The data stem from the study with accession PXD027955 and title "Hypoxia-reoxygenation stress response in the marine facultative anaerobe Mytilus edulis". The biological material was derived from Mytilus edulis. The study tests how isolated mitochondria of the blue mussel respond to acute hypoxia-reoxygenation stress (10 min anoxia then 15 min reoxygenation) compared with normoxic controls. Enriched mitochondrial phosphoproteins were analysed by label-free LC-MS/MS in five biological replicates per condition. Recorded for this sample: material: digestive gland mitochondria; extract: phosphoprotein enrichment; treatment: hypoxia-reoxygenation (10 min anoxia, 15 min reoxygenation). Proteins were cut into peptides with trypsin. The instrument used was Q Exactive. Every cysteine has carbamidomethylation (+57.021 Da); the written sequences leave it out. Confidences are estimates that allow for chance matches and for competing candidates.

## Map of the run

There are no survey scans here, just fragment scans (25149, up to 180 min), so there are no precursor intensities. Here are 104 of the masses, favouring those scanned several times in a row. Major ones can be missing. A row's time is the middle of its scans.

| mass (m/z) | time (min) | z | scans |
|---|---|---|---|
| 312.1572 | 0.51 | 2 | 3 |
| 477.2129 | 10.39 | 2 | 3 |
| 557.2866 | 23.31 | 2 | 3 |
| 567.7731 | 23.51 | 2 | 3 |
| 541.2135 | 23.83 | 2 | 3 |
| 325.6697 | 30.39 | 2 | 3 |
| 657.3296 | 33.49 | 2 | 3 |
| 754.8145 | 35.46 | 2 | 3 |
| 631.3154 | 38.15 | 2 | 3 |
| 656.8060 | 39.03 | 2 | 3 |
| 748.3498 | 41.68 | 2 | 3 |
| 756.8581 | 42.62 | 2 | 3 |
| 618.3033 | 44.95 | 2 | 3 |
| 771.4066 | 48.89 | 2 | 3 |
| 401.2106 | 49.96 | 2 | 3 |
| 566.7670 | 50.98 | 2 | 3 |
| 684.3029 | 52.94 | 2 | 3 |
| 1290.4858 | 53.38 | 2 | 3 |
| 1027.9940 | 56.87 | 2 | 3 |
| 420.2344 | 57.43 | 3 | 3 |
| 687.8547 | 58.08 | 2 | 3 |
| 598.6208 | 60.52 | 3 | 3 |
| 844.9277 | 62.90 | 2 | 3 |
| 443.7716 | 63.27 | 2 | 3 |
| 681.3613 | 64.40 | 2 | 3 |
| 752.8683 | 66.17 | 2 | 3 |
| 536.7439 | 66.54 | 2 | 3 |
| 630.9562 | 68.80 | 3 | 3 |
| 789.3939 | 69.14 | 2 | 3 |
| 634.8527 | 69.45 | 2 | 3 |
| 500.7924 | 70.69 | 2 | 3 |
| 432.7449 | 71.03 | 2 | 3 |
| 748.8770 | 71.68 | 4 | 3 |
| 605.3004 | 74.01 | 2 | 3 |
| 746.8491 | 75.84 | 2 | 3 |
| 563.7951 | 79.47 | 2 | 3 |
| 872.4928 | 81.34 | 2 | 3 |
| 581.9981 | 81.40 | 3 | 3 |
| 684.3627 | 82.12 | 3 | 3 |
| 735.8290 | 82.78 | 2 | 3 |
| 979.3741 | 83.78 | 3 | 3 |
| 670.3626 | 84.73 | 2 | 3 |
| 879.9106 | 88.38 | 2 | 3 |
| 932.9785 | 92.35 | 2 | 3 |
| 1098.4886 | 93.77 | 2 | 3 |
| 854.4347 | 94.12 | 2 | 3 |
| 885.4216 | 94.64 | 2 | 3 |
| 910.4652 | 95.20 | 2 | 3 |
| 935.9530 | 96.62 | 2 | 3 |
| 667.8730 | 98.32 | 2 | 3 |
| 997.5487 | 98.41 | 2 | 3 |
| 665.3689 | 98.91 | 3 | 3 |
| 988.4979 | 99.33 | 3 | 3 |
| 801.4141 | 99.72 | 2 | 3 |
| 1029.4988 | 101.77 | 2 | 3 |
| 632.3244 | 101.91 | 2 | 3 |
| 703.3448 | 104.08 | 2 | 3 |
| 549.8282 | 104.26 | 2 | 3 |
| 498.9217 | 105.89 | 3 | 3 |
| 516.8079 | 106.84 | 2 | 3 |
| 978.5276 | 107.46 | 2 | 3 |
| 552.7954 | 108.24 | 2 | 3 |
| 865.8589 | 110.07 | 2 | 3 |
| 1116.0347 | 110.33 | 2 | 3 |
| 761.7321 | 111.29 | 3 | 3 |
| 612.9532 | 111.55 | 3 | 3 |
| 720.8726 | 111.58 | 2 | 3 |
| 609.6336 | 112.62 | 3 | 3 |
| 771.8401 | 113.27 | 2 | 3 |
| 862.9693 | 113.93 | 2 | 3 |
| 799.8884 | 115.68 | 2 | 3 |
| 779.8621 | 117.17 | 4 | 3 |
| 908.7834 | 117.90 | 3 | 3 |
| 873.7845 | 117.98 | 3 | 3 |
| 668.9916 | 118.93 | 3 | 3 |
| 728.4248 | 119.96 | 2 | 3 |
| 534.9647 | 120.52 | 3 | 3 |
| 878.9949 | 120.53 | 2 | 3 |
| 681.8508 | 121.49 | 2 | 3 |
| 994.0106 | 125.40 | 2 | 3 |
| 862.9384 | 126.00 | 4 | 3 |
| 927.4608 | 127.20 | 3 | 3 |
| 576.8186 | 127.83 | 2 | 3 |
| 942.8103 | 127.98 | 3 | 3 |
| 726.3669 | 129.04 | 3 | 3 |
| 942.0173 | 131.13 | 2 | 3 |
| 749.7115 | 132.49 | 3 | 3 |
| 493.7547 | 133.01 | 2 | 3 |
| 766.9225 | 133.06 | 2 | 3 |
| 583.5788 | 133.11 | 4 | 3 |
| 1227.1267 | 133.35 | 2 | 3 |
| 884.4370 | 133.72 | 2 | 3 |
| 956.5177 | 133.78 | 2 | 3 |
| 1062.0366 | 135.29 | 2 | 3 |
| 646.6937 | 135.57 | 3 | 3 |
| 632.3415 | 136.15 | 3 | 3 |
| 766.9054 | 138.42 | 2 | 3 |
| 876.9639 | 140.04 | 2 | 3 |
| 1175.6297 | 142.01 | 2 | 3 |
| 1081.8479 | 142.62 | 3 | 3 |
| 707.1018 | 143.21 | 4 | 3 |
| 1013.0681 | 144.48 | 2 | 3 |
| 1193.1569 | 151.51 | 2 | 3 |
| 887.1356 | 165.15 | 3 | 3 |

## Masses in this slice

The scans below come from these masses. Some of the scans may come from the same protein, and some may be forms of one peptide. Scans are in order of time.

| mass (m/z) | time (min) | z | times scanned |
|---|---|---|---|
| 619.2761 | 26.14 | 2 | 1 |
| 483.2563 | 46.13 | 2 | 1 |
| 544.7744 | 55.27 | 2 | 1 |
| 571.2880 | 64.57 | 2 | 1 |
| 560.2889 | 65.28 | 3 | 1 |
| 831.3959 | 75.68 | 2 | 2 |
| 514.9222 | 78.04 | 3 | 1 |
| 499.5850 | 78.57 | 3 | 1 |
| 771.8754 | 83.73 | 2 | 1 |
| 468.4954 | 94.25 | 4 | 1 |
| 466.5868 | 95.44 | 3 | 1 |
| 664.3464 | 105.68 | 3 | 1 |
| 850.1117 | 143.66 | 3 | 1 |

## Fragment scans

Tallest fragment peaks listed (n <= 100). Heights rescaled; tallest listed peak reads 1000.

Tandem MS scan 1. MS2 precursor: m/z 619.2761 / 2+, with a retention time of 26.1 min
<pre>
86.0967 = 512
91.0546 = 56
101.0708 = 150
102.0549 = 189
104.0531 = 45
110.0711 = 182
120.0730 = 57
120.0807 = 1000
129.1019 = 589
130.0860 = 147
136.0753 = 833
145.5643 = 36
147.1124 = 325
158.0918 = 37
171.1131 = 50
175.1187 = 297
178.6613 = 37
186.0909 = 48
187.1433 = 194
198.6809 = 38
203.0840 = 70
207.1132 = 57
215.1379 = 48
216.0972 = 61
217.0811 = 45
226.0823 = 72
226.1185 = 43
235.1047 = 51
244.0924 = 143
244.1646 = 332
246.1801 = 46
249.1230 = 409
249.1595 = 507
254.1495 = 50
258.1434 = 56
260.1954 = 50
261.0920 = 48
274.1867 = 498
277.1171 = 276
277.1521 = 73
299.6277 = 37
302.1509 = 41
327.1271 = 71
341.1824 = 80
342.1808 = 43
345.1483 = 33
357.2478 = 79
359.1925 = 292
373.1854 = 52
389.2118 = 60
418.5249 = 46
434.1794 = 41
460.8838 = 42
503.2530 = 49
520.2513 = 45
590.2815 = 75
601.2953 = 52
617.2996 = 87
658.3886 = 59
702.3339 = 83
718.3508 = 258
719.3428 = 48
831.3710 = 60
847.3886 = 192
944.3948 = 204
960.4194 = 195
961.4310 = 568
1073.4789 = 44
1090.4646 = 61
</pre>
Ions assigned: 175.1187 -> y1 +R, 274.1867 -> y2 +V, 389.2118 -> y3 +D, 503.2530 -> y4 +N, 617.2996 -> y5 +N, 718.3508 -> y6 +T, 847.3886 -> y7 +E, 961.4310 -> y8 +N, 1090.4646 -> y9 +E, 277.1171 -> b2 +FE, 158.0918 -> y1-NH3, 944.3948 -> y8-NH3, 249.1230 -> a2, 102.0549 -> imm(E), 120.0807 -> imm(F)
Peptide: FENETNNDVR [0.99]
Source protein: Protein N-lysine methyltransferase FAM173B,Protein N-lysine methyltransferase FAM173A (MEDL_68948, A0A8S3VQG7)

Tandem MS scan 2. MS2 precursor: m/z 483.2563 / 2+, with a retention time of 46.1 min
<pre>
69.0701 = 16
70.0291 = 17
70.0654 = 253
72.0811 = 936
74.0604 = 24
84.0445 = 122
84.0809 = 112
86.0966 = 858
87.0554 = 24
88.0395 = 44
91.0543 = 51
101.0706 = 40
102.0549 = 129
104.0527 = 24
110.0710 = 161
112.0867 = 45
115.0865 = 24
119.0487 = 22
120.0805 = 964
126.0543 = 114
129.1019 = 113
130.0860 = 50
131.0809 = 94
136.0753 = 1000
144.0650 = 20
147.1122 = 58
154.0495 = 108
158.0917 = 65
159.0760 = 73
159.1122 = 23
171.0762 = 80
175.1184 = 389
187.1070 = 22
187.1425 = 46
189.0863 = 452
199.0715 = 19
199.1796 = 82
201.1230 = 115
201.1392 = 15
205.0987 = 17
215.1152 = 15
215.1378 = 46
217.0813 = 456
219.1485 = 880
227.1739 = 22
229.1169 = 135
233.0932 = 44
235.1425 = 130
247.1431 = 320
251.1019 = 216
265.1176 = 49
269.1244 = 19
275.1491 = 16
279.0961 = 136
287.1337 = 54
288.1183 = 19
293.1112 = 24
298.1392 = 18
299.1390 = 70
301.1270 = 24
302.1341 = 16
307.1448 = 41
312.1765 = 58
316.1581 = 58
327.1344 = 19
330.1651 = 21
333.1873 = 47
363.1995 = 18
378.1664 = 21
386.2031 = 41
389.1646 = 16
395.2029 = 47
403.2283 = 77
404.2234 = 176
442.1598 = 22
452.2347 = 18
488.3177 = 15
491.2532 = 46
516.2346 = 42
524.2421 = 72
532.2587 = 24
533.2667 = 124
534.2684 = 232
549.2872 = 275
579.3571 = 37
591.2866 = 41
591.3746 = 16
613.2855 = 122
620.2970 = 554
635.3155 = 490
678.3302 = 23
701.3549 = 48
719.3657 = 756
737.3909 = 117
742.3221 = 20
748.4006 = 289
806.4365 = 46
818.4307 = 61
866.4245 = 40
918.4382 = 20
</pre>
Ions assigned: 175.1184 -> y1 +R, 333.1873 -> y3 +TG, 404.2234 -> y4 +A, 533.2667 -> y5 +E, 620.2970 -> y6 +S, 719.3657 -> y7 +V, 818.4307 -> y8 +V, 247.1431 -> b2 +FV, 158.0917 -> y1-NH3, 215.1152 -> y2-NH3, 316.1581 -> y3-NH3, 516.2346 -> y5-NH3, 701.3549 -> y7-H2O, 219.1485 -> a2, 288.1183 -> int SEA, 302.1341 -> int EAT, 389.1646 -> int SEAT, 72.0811 -> imm(V), 74.0604 -> imm(T), 84.0445 -> imm(E-H2O), 102.0549 -> imm(E), 112.0867 -> imm(R-NH3), 120.0805 -> imm(F)
Peptide: FVVSEATGR [0.99]
Source protein: Uncharacterized protein (MEDL_10751, A0A8S3QKQ5)

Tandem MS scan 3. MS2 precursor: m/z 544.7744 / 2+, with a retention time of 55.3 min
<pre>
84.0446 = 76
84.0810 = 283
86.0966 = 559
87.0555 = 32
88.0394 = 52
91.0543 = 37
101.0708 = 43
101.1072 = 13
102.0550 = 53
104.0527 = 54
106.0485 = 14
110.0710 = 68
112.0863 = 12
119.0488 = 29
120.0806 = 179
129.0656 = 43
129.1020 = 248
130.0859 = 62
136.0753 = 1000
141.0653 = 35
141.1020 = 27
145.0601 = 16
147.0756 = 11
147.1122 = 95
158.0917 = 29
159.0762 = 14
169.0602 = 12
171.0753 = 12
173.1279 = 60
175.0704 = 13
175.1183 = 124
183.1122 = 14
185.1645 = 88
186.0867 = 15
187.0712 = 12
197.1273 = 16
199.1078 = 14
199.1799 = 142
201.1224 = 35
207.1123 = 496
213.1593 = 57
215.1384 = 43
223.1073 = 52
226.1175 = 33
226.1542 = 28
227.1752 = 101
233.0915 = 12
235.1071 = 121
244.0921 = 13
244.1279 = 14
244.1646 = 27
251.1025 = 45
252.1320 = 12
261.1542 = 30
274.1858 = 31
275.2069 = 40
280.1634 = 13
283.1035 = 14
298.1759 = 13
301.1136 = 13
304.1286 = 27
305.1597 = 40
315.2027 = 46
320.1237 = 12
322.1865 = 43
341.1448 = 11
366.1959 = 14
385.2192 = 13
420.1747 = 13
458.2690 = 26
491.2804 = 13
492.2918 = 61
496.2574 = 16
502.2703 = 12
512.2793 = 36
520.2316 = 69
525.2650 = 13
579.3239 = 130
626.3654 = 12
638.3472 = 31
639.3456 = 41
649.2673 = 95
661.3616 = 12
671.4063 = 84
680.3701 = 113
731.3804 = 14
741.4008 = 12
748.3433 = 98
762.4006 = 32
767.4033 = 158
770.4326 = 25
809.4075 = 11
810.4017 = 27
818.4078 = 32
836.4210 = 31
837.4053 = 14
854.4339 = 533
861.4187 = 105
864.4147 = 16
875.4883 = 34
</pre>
Ions assigned: 175.1183 -> y1 +R, 322.1865 -> y2 +F, 492.2918 -> y4 +GI, 579.3239 -> y5 +S, 680.3701 -> y6 +T, 767.4033 -> y7 +S, 854.4339 -> y8 +S, 235.1071 -> b2 +AY, 158.0917 -> y1-NH3, 305.1597 -> y2-NH3, 836.4210 -> y8-H2O, 837.4053 -> y8-NH3, 304.1286 -> b3-H2O, 207.1123 -> a2, 145.0601 -> int SG, 147.0756 -> int SS-CO, 175.0704 -> int SS, 223.1073 -> int YS-CO, 233.0915 -> int YS-H2O, 251.1025 -> int YS, 86.0966 -> imm(L/I), 112.0863 -> imm(R-NH3), 120.0806 -> imm(F), 136.0753 -> imm(Y)
Peptide: AYSSTSGIFR [0.99]
Source protein: C1QL (MEDL_26231, A0A8S3RZK1)
Probable second peptide in the scan: LIIVEGCQR, 2+, precursor 544.30. Ions: 227.1752 -> b2, 520.2316 -> y4, 649.2673 -> y5, 748.3433 -> y6, 861.4187 -> y7

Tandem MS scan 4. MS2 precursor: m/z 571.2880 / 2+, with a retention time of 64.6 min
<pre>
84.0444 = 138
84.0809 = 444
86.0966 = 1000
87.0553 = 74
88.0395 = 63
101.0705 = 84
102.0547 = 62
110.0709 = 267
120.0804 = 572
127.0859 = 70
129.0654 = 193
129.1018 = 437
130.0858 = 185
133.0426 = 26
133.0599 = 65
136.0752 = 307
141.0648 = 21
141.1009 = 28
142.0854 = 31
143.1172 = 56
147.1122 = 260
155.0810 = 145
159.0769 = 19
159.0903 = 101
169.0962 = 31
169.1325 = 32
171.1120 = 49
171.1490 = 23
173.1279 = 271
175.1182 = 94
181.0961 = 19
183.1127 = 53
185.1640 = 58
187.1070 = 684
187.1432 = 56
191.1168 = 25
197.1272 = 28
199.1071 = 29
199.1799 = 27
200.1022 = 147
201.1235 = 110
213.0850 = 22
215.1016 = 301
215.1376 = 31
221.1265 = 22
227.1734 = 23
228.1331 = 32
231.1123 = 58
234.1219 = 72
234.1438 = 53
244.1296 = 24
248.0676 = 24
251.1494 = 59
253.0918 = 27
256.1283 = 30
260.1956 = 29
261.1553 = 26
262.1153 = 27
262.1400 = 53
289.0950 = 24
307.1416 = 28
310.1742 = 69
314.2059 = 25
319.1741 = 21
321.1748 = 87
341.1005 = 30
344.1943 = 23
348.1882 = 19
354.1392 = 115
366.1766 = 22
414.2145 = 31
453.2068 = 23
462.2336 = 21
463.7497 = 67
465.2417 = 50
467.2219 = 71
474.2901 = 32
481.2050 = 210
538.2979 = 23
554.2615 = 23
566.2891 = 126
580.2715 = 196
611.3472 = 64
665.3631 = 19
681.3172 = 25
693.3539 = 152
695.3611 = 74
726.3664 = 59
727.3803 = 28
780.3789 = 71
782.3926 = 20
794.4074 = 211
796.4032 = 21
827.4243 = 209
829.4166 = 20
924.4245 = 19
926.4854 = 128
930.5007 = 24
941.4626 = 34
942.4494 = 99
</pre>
Ions assigned: 147.1122 -> y1 +K, 234.1438 -> y2 +S, 321.1748 -> y3 +S, 481.2050 -> y4 +C, 580.2715 -> y5 +V, 693.3539 -> y6 +L, 794.4074 -> y7 +T, 941.4626 -> y8 +F, 129.0654 -> b2 +AG, 200.1022 -> b3 +A, 129.1018 -> y1-H2O, 130.0858 -> y1-NH3, 462.2336 -> y8-H2O 2+, 101.0705 -> a2, 314.2059 -> int TLV, 84.0809 -> imm(K-NH3), 86.0966 -> imm(L/I), 120.0804 -> imm(F), 133.0426 -> imm(C(cam))
Peptide: AGAFTLVCSSK isolated at M+1 [0.99]
Source protein: Aspartate aminotransferase (MEDL_18267, A0A8S3R3X9)

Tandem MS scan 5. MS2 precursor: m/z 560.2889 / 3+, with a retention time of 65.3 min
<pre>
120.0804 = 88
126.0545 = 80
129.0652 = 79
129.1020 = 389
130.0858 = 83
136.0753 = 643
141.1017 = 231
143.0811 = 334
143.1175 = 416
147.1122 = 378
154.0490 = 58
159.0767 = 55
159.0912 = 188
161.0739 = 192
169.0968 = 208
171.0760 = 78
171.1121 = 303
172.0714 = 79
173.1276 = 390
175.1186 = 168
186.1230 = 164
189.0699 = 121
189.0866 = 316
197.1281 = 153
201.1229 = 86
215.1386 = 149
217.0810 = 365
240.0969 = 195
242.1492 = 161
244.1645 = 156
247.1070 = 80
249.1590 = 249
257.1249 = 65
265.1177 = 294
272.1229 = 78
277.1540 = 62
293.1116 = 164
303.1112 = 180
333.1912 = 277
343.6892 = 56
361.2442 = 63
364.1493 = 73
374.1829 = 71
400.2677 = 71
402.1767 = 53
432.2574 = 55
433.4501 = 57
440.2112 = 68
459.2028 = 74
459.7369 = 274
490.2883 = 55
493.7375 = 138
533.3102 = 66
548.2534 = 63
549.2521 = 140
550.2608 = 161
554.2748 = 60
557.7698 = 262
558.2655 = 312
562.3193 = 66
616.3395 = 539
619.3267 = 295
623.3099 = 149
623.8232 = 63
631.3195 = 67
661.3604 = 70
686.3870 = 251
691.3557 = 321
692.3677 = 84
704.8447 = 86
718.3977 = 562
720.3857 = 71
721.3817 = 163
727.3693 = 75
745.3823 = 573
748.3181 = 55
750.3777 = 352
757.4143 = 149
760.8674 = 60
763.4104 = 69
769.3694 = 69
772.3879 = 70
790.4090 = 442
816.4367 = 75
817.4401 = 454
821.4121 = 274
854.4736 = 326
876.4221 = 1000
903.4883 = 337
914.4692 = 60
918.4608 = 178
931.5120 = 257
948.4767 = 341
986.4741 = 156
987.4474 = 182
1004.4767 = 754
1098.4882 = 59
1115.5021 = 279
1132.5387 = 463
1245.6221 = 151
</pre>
Ions assigned: none
Peptide: unassigned

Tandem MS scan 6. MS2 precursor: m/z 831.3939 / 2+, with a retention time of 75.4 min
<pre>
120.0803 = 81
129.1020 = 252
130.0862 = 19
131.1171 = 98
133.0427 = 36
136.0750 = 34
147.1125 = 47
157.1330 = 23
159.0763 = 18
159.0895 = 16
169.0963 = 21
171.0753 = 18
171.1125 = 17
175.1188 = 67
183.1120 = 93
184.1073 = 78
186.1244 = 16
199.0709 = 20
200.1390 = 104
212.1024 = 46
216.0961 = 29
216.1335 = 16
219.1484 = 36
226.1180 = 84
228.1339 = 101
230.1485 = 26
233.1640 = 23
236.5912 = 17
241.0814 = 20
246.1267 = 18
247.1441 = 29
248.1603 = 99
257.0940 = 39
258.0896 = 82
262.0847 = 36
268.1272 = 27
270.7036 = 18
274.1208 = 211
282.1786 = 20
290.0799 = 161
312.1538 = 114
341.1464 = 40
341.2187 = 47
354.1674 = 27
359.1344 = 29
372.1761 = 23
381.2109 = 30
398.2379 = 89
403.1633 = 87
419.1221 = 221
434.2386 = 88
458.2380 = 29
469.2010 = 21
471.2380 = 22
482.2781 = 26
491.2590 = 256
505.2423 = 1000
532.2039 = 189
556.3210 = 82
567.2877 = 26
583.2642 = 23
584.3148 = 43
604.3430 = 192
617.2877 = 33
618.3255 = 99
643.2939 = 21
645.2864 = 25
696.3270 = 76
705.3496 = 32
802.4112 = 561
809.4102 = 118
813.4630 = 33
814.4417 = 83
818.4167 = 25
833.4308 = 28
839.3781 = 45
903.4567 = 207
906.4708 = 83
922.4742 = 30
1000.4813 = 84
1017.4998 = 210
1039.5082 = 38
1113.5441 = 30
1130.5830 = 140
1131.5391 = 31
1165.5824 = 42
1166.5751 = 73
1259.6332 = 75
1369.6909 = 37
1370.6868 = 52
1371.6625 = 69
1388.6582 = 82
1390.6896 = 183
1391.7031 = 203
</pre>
Ions assigned: 147.1125 -> y1 +K, 248.1603 -> y2 +T, 505.2423 -> y4 +PC, 618.3255 -> y5 +L, 705.3496 -> y6 +S, 802.4112 -> y7 +P, 903.4567 -> y8 +T, 1017.4998 -> y9 +N, 1130.5830 -> y10 +L, 1259.6332 -> y11 +E, 1388.6582 -> y12 +E, 274.1208 -> b2 +IC, 403.1633 -> b3 +E, 532.2039 -> b4 +E, 645.2864 -> b5 +L, 129.1020 -> y1-H2O, 130.0862 -> y1-NH3, 230.1485 -> y2-H2O, 1000.4813 -> y9-NH3, 1113.5441 -> y10-NH3, 246.1267 -> a2, 200.1390 -> int LN-CO, 216.0961 -> int NT, 228.1339 -> int LN, 258.0896 -> int PC, 262.0847 -> int CT, 290.0799 -> int CE, 354.1674 -> int EEL-H2O, 359.1344 -> int PCT, 372.1761 -> int EEL, 419.1221 -> int CEE, 133.0427 -> imm(C(cam))
Peptide: ICEELNTPSLPCTK [0.99]
Source protein: Uncharacterized protein (MEDL_10751, A0A8S3QKQ5)

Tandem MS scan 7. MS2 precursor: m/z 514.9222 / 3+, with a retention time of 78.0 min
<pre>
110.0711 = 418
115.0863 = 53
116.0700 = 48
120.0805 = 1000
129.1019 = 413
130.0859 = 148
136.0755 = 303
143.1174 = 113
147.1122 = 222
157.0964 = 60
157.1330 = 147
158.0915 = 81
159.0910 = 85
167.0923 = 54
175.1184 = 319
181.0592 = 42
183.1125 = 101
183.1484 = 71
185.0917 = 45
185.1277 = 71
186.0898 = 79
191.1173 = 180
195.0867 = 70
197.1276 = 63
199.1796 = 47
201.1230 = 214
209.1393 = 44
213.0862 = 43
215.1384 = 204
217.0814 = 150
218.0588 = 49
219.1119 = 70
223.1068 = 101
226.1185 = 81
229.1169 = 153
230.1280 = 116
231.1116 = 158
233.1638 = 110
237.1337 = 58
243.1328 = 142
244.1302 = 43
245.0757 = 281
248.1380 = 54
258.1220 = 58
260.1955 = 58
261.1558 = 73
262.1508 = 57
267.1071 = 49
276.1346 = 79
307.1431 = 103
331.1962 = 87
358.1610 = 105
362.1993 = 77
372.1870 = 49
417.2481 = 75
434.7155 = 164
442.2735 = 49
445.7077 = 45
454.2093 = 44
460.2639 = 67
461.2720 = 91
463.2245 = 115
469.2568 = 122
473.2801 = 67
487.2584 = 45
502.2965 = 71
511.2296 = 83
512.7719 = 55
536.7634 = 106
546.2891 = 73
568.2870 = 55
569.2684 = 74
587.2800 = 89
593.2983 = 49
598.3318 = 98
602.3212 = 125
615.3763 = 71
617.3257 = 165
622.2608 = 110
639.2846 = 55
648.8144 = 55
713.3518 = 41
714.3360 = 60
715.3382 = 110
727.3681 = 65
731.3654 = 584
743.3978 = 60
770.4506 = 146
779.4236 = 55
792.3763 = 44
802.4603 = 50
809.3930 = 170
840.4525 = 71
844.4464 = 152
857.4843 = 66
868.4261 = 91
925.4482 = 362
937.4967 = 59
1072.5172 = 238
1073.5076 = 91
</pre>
Ions assigned: 175.1184 -> y1 +R, 417.2481 -> y3 +LE, 546.2891 -> y4 +E, 617.3257 -> y5 +A, 731.3654 -> y6 +N, 868.4261 -> y7 +H, 434.7155 -> y7 2+, 925.4482 -> y8 +G, 463.2245 -> y8 2+, 1072.5172 -> y9 +F, 536.7634 -> y9 2+, 593.2983 -> y10 2+ +L, 715.3382 -> y12 2+ +DE, 229.1169 -> b2 +ID, 358.1610 -> b3 +E, 158.0915 -> y1-NH3, 713.3518 -> y6-H2O, 714.3360 -> y6-NH3, 648.8144 -> y11-H2O 2+, 201.1230 -> a2, 110.0711 -> imm(H), 120.0805 -> imm(F)
Peptide: IDELFGHNAELER [0.99]
Source protein: Small ribosomal subunit protein uS15m (MEDL_26192, A0A8S3S193)

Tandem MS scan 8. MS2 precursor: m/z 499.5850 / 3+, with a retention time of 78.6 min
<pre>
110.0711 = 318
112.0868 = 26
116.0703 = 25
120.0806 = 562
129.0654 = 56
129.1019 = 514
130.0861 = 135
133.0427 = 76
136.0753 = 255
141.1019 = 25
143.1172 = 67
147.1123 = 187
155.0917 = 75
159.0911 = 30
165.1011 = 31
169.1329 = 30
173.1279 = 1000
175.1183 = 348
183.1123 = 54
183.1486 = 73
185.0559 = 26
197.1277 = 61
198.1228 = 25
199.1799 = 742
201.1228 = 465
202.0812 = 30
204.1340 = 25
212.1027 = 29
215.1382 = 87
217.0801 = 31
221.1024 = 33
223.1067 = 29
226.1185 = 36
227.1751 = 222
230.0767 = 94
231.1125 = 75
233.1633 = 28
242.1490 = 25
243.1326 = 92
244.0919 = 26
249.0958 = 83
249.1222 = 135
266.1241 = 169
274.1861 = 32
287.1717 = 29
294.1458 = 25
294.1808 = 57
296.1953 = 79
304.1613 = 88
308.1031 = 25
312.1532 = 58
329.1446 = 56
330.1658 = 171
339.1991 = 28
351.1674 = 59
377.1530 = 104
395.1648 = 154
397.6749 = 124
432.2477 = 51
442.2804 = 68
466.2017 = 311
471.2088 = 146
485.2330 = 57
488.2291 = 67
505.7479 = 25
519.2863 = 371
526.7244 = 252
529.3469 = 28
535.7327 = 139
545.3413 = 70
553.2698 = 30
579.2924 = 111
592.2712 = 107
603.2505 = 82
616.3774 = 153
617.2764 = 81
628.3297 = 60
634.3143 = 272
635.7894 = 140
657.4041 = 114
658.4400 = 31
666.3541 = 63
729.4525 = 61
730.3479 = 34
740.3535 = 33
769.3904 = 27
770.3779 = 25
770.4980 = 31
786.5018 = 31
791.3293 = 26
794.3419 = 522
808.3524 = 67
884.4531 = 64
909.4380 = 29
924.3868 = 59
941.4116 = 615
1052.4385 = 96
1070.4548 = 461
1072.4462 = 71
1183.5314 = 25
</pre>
Ions assigned: 175.1183 -> y1 +R, 304.1613 -> y2 +E, 519.2863 -> y4 +SK, 634.3143 -> y5 +D, 794.3419 -> y6 +C, 397.6749 -> y6 2+, 941.4116 -> y7 +F, 471.2088 -> y7 2+, 1070.4548 -> y8 +E, 535.7327 -> y8 2+, 1183.5314 -> y9 +L, 592.2712 -> y9 2+, 635.7894 -> y10 2+ +S, 227.1751 -> b2 +LL, 924.3868 -> y7-NH3, 1052.4385 -> y8-H2O, 526.7244 -> y8-H2O 2+, 296.1953 -> b3-H2O, 199.1799 -> a2, 173.1279 -> int LS-CO, 183.1123 -> int LS-H2O, 201.1228 -> int LS, 215.1382 -> int LE-CO, 243.1326 -> int LE, 308.1031 -> int FC, 312.1532 -> int SLE-H2O, 330.1658 -> int SLE, 112.0868 -> imm(R-NH3), 120.0806 -> imm(F), 133.0427 -> imm(C(cam))
Peptide: LLSLEFCDSKER [0.99]
Source protein: Small ribosomal subunit protein uS15m (MEDL_26192, A0A8S3S193)

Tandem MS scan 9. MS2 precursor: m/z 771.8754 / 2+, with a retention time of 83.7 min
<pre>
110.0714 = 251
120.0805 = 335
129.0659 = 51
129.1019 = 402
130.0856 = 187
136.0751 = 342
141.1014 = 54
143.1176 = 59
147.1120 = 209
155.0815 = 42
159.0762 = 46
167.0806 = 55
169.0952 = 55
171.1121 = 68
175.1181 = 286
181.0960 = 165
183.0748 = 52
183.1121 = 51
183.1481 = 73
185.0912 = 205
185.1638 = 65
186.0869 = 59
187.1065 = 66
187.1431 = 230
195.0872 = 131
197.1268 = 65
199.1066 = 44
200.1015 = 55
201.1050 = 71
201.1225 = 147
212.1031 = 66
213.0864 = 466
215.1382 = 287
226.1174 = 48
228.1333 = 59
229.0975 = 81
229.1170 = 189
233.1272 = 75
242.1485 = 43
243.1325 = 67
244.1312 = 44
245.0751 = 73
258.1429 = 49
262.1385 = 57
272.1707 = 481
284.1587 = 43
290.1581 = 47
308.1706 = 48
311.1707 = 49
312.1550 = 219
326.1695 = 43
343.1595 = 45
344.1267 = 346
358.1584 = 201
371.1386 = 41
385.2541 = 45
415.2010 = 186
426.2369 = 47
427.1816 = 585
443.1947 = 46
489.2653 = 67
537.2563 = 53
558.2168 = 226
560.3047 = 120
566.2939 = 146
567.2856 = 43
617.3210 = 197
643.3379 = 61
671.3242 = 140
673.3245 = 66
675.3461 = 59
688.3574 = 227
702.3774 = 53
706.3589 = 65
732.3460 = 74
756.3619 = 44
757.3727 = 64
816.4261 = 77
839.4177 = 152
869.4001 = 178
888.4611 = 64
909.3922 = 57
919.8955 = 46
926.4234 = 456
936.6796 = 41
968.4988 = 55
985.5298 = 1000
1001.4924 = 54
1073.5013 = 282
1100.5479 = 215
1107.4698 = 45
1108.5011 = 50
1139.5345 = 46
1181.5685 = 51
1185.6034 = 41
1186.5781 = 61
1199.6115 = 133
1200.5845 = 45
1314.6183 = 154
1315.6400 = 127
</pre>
The same neutral mass as scan 7, at another charge, but 6 min later. The peaks in common include scan 7's b2, b3, y1 and y5.
Ions assigned: 175.1181 -> y1 +R, 617.3210 -> y5, 1185.6034 -> y10, 1314.6183 -> y11 +E, 229.1170 -> b2 +ID, 358.1584 -> b3 +E, 675.3461 -> b6 +LFG, 926.4234 -> b8 +HN, 909.3922 -> b8-NH3, 1108.5011 -> b10-H2O, 201.1225 -> a2, 110.0714 -> imm(H), 120.0805 -> imm(F)
Peptide: IDELFGHNAELER [0.75]
Source protein: Small ribosomal subunit protein uS15m (MEDL_26192, A0A8S3S193), if the peptide is right

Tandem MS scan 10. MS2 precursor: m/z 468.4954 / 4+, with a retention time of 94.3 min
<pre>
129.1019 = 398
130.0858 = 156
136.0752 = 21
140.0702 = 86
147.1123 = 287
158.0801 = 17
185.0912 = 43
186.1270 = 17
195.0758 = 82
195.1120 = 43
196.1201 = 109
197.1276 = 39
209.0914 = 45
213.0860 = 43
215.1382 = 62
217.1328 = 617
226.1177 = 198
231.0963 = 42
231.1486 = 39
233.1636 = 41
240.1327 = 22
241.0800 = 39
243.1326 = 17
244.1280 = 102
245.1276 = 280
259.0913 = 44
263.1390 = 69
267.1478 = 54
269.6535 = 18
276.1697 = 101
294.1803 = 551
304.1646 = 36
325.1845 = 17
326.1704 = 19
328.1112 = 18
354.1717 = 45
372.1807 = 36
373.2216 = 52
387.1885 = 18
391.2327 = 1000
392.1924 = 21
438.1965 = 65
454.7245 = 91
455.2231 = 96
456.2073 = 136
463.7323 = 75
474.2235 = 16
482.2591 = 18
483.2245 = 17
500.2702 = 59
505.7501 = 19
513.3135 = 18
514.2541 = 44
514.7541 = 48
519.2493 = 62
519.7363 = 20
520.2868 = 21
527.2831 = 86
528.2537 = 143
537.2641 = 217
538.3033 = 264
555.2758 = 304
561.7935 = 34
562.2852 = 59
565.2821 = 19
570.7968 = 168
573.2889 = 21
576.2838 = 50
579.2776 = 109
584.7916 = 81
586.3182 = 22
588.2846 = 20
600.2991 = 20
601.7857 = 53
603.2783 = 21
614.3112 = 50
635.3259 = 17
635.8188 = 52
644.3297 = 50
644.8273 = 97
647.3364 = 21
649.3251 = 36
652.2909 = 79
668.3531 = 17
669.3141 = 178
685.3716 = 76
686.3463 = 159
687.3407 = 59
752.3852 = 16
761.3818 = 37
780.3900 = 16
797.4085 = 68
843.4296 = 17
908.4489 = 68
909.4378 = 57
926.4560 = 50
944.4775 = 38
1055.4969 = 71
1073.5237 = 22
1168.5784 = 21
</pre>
Ions assigned: 147.1123 -> y1 +K, 294.1803 -> y2 +F, 391.2327 -> y3 +P, 196.1201 -> y3 2+, 538.3033 -> y4 +F, 269.6535 -> y4 2+, 685.3716 -> y5 +F, 231.0963 -> b2 +ET, 474.2235 -> b4 +DK, 573.2889 -> b5 +V, 687.3407 -> b6 +N, 944.4775 -> b8 +KE, 1073.5237 -> b9 +E, 537.2641 -> b9 2+, 129.1019 -> y1-H2O, 130.0858 -> y1-NH3, 276.1697 -> y2-H2O, 373.2216 -> y3-H2O, 668.3531 -> y5-NH3, 213.0860 -> b2-H2O, 328.1112 -> b3-H2O, 456.2073 -> b4-H2O, 555.2758 -> b5-H2O, 669.3141 -> b6-H2O, 797.4085 -> b7-H2O, 926.4560 -> b8-H2O, 463.7323 -> b8-H2O 2+, 1055.4969 -> b9-H2O, 528.2537 -> b9-H2O 2+, 1168.5784 -> b10-H2O, 584.7916 -> b10-H2O 2+, 780.3900 -> b13-H2O 2+, 215.1382 -> int EL-CO, 217.1328 -> int FP-CO, 241.0800 -> int EE-H2O, 243.1326 -> int EL, 244.1280 -> int DK, 245.1276 -> int FP, 259.0913 -> int EE, 387.1885 -> int KEE, 500.2702 -> int KEEL, 519.2493 -> int EELF
Peptide: ETDKVNKEELFFPFK [0.99]
Source protein: Small ribosomal subunit protein uS15m (MEDL_26192, A0A8S3S193)

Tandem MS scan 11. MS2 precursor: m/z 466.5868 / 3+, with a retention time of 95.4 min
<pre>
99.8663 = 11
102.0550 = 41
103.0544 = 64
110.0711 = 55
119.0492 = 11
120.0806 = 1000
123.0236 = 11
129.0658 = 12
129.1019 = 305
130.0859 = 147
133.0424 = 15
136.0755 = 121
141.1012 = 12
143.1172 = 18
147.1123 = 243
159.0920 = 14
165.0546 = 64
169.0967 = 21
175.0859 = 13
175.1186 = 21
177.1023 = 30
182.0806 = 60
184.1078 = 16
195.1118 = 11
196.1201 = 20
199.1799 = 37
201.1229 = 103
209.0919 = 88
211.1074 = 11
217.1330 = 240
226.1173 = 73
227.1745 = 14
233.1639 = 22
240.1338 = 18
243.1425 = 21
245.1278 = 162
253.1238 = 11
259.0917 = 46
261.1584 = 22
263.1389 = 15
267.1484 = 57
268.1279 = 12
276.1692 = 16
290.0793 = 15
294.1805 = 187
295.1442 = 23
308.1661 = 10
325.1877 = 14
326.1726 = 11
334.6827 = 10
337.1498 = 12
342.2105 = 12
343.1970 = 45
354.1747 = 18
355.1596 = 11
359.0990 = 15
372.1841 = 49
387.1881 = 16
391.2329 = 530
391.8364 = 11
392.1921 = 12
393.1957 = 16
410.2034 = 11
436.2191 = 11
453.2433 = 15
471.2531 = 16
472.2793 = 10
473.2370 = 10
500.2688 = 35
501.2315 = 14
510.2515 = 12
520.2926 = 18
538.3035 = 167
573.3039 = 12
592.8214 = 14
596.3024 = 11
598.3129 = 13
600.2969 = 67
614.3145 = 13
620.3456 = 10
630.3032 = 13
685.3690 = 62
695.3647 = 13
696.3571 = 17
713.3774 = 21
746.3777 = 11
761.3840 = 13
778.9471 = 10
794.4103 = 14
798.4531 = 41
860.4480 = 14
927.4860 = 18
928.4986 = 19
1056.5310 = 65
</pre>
Against scan 10, this peptide measures about 473.21 Da lighter. Recurring here: scan 10's y1, y2, y3, y3 2+, y4 and y5. Moved by the same mass: scan 10's b8 to 471.2531 (b4 here), b9 to 600.2969 (b5 here).
Ions assigned: 147.1123 -> y1 +K, 294.1805 -> y2 +F, 391.2329 -> y3 +P, 196.1201 -> y3 2+, 538.3035 -> y4 +F, 685.3690 -> y5 +F, 798.4531 -> y6 +L, 927.4860 -> y7 +E, 1056.5310 -> y8 +E, 592.8214 -> y9 2+ +K, 342.2105 -> b3 +VNK, 471.2531 -> b4 +E, 600.2969 -> b5 +E, 713.3774 -> b6 +L, 860.4480 -> b7 +F, 129.1019 -> y1-H2O, 130.0859 -> y1-NH3, 276.1692 -> y2-H2O, 520.2926 -> y4-H2O, 325.1877 -> b3-NH3, 453.2433 -> b4-H2O, 695.3647 -> b6-H2O, 696.3571 -> b6-NH3, 217.1330 -> int FP-CO, 233.1639 -> int LF-CO, 243.1425 -> int NK, 245.1278 -> int FP, 259.0917 -> int EE, 261.1584 -> int LF, 267.1484 -> int FF-CO, 295.1442 -> int FF, 354.1747 -> int NKE-H2O, 372.1841 -> int NKE, 387.1881 -> int KEE, 500.2688 -> int KEEL, 501.2315 -> int NKEE, 102.0550 -> imm(E), 120.0806 -> imm(F)
Peptide: VNKEELFFPFK [0.99]
Source protein: Small ribosomal subunit protein uS15m (MEDL_26192, A0A8S3S193)

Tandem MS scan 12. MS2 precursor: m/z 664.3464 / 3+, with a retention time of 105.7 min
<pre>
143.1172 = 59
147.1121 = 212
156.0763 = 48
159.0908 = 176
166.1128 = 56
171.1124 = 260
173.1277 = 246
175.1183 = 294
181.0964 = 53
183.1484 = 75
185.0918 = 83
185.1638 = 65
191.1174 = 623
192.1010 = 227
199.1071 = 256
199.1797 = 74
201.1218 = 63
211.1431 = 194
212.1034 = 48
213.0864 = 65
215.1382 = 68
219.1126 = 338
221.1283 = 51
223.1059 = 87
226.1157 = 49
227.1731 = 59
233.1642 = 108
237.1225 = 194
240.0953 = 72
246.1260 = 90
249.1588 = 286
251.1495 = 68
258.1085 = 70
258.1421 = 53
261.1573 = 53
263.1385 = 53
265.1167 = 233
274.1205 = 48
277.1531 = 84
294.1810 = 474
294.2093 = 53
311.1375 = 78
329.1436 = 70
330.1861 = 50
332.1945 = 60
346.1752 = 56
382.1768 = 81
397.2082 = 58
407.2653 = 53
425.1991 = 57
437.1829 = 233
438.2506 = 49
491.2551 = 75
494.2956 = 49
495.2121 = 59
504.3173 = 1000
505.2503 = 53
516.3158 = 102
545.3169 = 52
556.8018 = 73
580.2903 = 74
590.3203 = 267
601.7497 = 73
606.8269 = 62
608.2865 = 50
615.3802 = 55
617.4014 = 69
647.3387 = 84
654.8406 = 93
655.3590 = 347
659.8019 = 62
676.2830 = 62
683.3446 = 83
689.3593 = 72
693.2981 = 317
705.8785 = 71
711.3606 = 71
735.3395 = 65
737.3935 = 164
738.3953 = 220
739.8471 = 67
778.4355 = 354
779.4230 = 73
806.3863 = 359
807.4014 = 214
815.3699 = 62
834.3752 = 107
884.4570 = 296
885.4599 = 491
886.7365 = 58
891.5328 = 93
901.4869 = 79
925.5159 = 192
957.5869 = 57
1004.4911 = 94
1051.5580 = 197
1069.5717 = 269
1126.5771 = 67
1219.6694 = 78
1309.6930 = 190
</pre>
Ions assigned: 147.1121 -> y1 +K, 294.1810 -> y2 +F, 407.2653 -> y3 +I, 504.3173 -> y4 +P, 617.4014 -> y5 +I, 925.5159 -> y8 +GNH, 606.8269 -> y10 2+ +TW, 1309.6930 -> y11 +P, 655.3590 -> y11 2+, 705.8785 -> y12 2+ +T, 219.1126 -> b2 +AF, 382.1768 -> b3 +Y, 277.1531 -> y2-NH3, 735.3395 -> b13-NH3 2+, 191.1174 -> a2, 397.2082 -> int TPTP, 495.2121 -> int WGNH, 159.0908 -> imm(W)
Peptide: AFYTPTPTWGNHIPIFK isolated at M+1 [0.99]
Source protein: Aspartate aminotransferase (MEDL_18267, A0A8S3R3X9)

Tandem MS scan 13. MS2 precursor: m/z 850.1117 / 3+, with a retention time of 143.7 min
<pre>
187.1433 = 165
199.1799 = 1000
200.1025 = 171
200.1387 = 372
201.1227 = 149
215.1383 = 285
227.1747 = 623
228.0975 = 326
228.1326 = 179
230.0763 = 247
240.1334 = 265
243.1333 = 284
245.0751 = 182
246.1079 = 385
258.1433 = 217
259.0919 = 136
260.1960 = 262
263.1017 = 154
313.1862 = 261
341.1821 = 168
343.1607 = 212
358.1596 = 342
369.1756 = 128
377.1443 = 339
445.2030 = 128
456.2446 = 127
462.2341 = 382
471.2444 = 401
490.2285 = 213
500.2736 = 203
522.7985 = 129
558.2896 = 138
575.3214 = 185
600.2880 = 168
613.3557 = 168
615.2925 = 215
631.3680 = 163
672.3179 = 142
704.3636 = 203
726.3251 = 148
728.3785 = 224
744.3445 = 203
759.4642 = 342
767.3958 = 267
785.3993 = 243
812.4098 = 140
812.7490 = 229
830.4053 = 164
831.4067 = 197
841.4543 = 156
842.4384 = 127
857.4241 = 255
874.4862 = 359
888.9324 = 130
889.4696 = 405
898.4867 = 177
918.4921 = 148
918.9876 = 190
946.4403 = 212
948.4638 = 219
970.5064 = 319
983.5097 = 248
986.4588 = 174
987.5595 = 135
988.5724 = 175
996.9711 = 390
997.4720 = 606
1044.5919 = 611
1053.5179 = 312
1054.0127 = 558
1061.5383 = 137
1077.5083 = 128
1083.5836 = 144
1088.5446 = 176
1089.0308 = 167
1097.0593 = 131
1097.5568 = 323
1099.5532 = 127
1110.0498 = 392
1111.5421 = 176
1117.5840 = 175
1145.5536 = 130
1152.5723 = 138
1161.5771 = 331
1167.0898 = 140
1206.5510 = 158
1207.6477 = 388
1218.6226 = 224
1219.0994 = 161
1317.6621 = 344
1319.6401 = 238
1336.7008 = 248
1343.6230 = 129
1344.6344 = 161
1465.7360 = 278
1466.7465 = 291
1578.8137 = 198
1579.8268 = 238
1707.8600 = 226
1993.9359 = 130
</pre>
Ions assigned: 260.1960 -> y2 +LK, 187.1433 -> y3 2+ +I, 631.3680 -> y5 +EE, 759.4642 -> y6 +K, 874.4862 -> y7 +D, 987.5595 -> y8 +L, 1044.5919 -> y9 +G, 522.7985 -> y9 2+, 1207.6477 -> y10 +Y, 1336.7008 -> y11 +E, 1465.7360 -> y12 +E, 1578.8137 -> y13 +I, 1707.8600 -> y14 +E, 918.4921 -> y15 2+ +K, 1097.0593 -> y18 2+ +DIE, 1161.5771 -> y19 2+ +E, 227.1747 -> b2 +IL, 471.2444 -> b4 +ED, 841.4543 -> b7 +IEK, 970.5064 -> b8 +E, 1083.5836 -> b9 +I, 613.3557 -> y5-H2O, 1152.5723 -> y19-H2O 2+, 199.1799 -> a2, 358.1596 -> int LED, 500.2736 -> int IEKE, 918.9876 -> y15 2+ M+1, 1097.5568 -> y18 2+ M+1, 1466.7465 -> y12 M+1, 1579.8268 -> y13 M+1
Peptide: ILEDIEKEIEEYGLDKEEILK [0.99]
Source protein: Small ribosomal subunit protein uS15m (MEDL_26192, A0A8S3S193)

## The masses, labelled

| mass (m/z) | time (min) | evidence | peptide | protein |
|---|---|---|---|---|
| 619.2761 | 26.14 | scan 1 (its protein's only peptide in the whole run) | FENETNNDVR | Protein N-lysine methyltransferase FAM173B,Protein N-lysine methyltransferase FAM173A (A0A8S3VQG7) (rests on one peptide) |
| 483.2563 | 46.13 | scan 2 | FVVSEATGR | Uncharacterized protein (A0A8S3QKQ5) |
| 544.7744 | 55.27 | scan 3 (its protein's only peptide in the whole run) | AYSSTSGIFR | C1QL (A0A8S3RZK1) (rests on one peptide) |
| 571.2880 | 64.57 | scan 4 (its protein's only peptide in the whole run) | AGAFTLVCSSK isolated at M+1 | Aspartate aminotransferase (A0A8S3R3X9) (rests on one peptide) |
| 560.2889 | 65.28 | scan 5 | unknown | - |
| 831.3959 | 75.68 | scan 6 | ICEELNTPSLPCTK | Uncharacterized protein (A0A8S3QKQ5) |
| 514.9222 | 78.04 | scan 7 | IDELFGHNAELER | Small ribosomal subunit protein uS15m (A0A8S3S193) |
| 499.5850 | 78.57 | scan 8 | LLSLEFCDSKER | Small ribosomal subunit protein uS15m (A0A8S3S193) |
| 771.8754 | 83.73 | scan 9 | IDELFGHNAELER (uncertain) | Small ribosomal subunit protein uS15m (A0A8S3S193), if the peptide is right |
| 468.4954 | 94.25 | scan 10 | ETDKVNKEELFFPFK | Small ribosomal subunit protein uS15m (A0A8S3S193) |
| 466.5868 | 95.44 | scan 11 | VNKEELFFPFK | Small ribosomal subunit protein uS15m (A0A8S3S193) |
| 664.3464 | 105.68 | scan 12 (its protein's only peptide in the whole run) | AFYTPTPTWGNHIPIFK isolated at M+1 | Aspartate aminotransferase (A0A8S3R3X9) (rests on one peptide) |
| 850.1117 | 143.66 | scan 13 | ILEDIEKEIEEYGLDKEEILK | Small ribosomal subunit protein uS15m (A0A8S3S193) |

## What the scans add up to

- Scans 2 and 6: 2 peptides of Uncharacterized protein (MEDL_10751, A0A8S3QKQ5). These scans cover residues 26-39 and 50-58 of its 293 residues.
- Scans 4 and 12: 2 peptides of Aspartate aminotransferase (MEDL_18267, A0A8S3R3X9). These scans cover residues 32-48 and 166-176 of its 308 residues.
- Scans 7, 8, 10, 11 and 13: 5 peptides of Small ribosomal subunit protein uS15m (MEDL_26192, A0A8S3S193). These scans cover residues 86-100, 115-126, 138-150 and 264-284 of its 323 residues. Scan 9 may belong here too.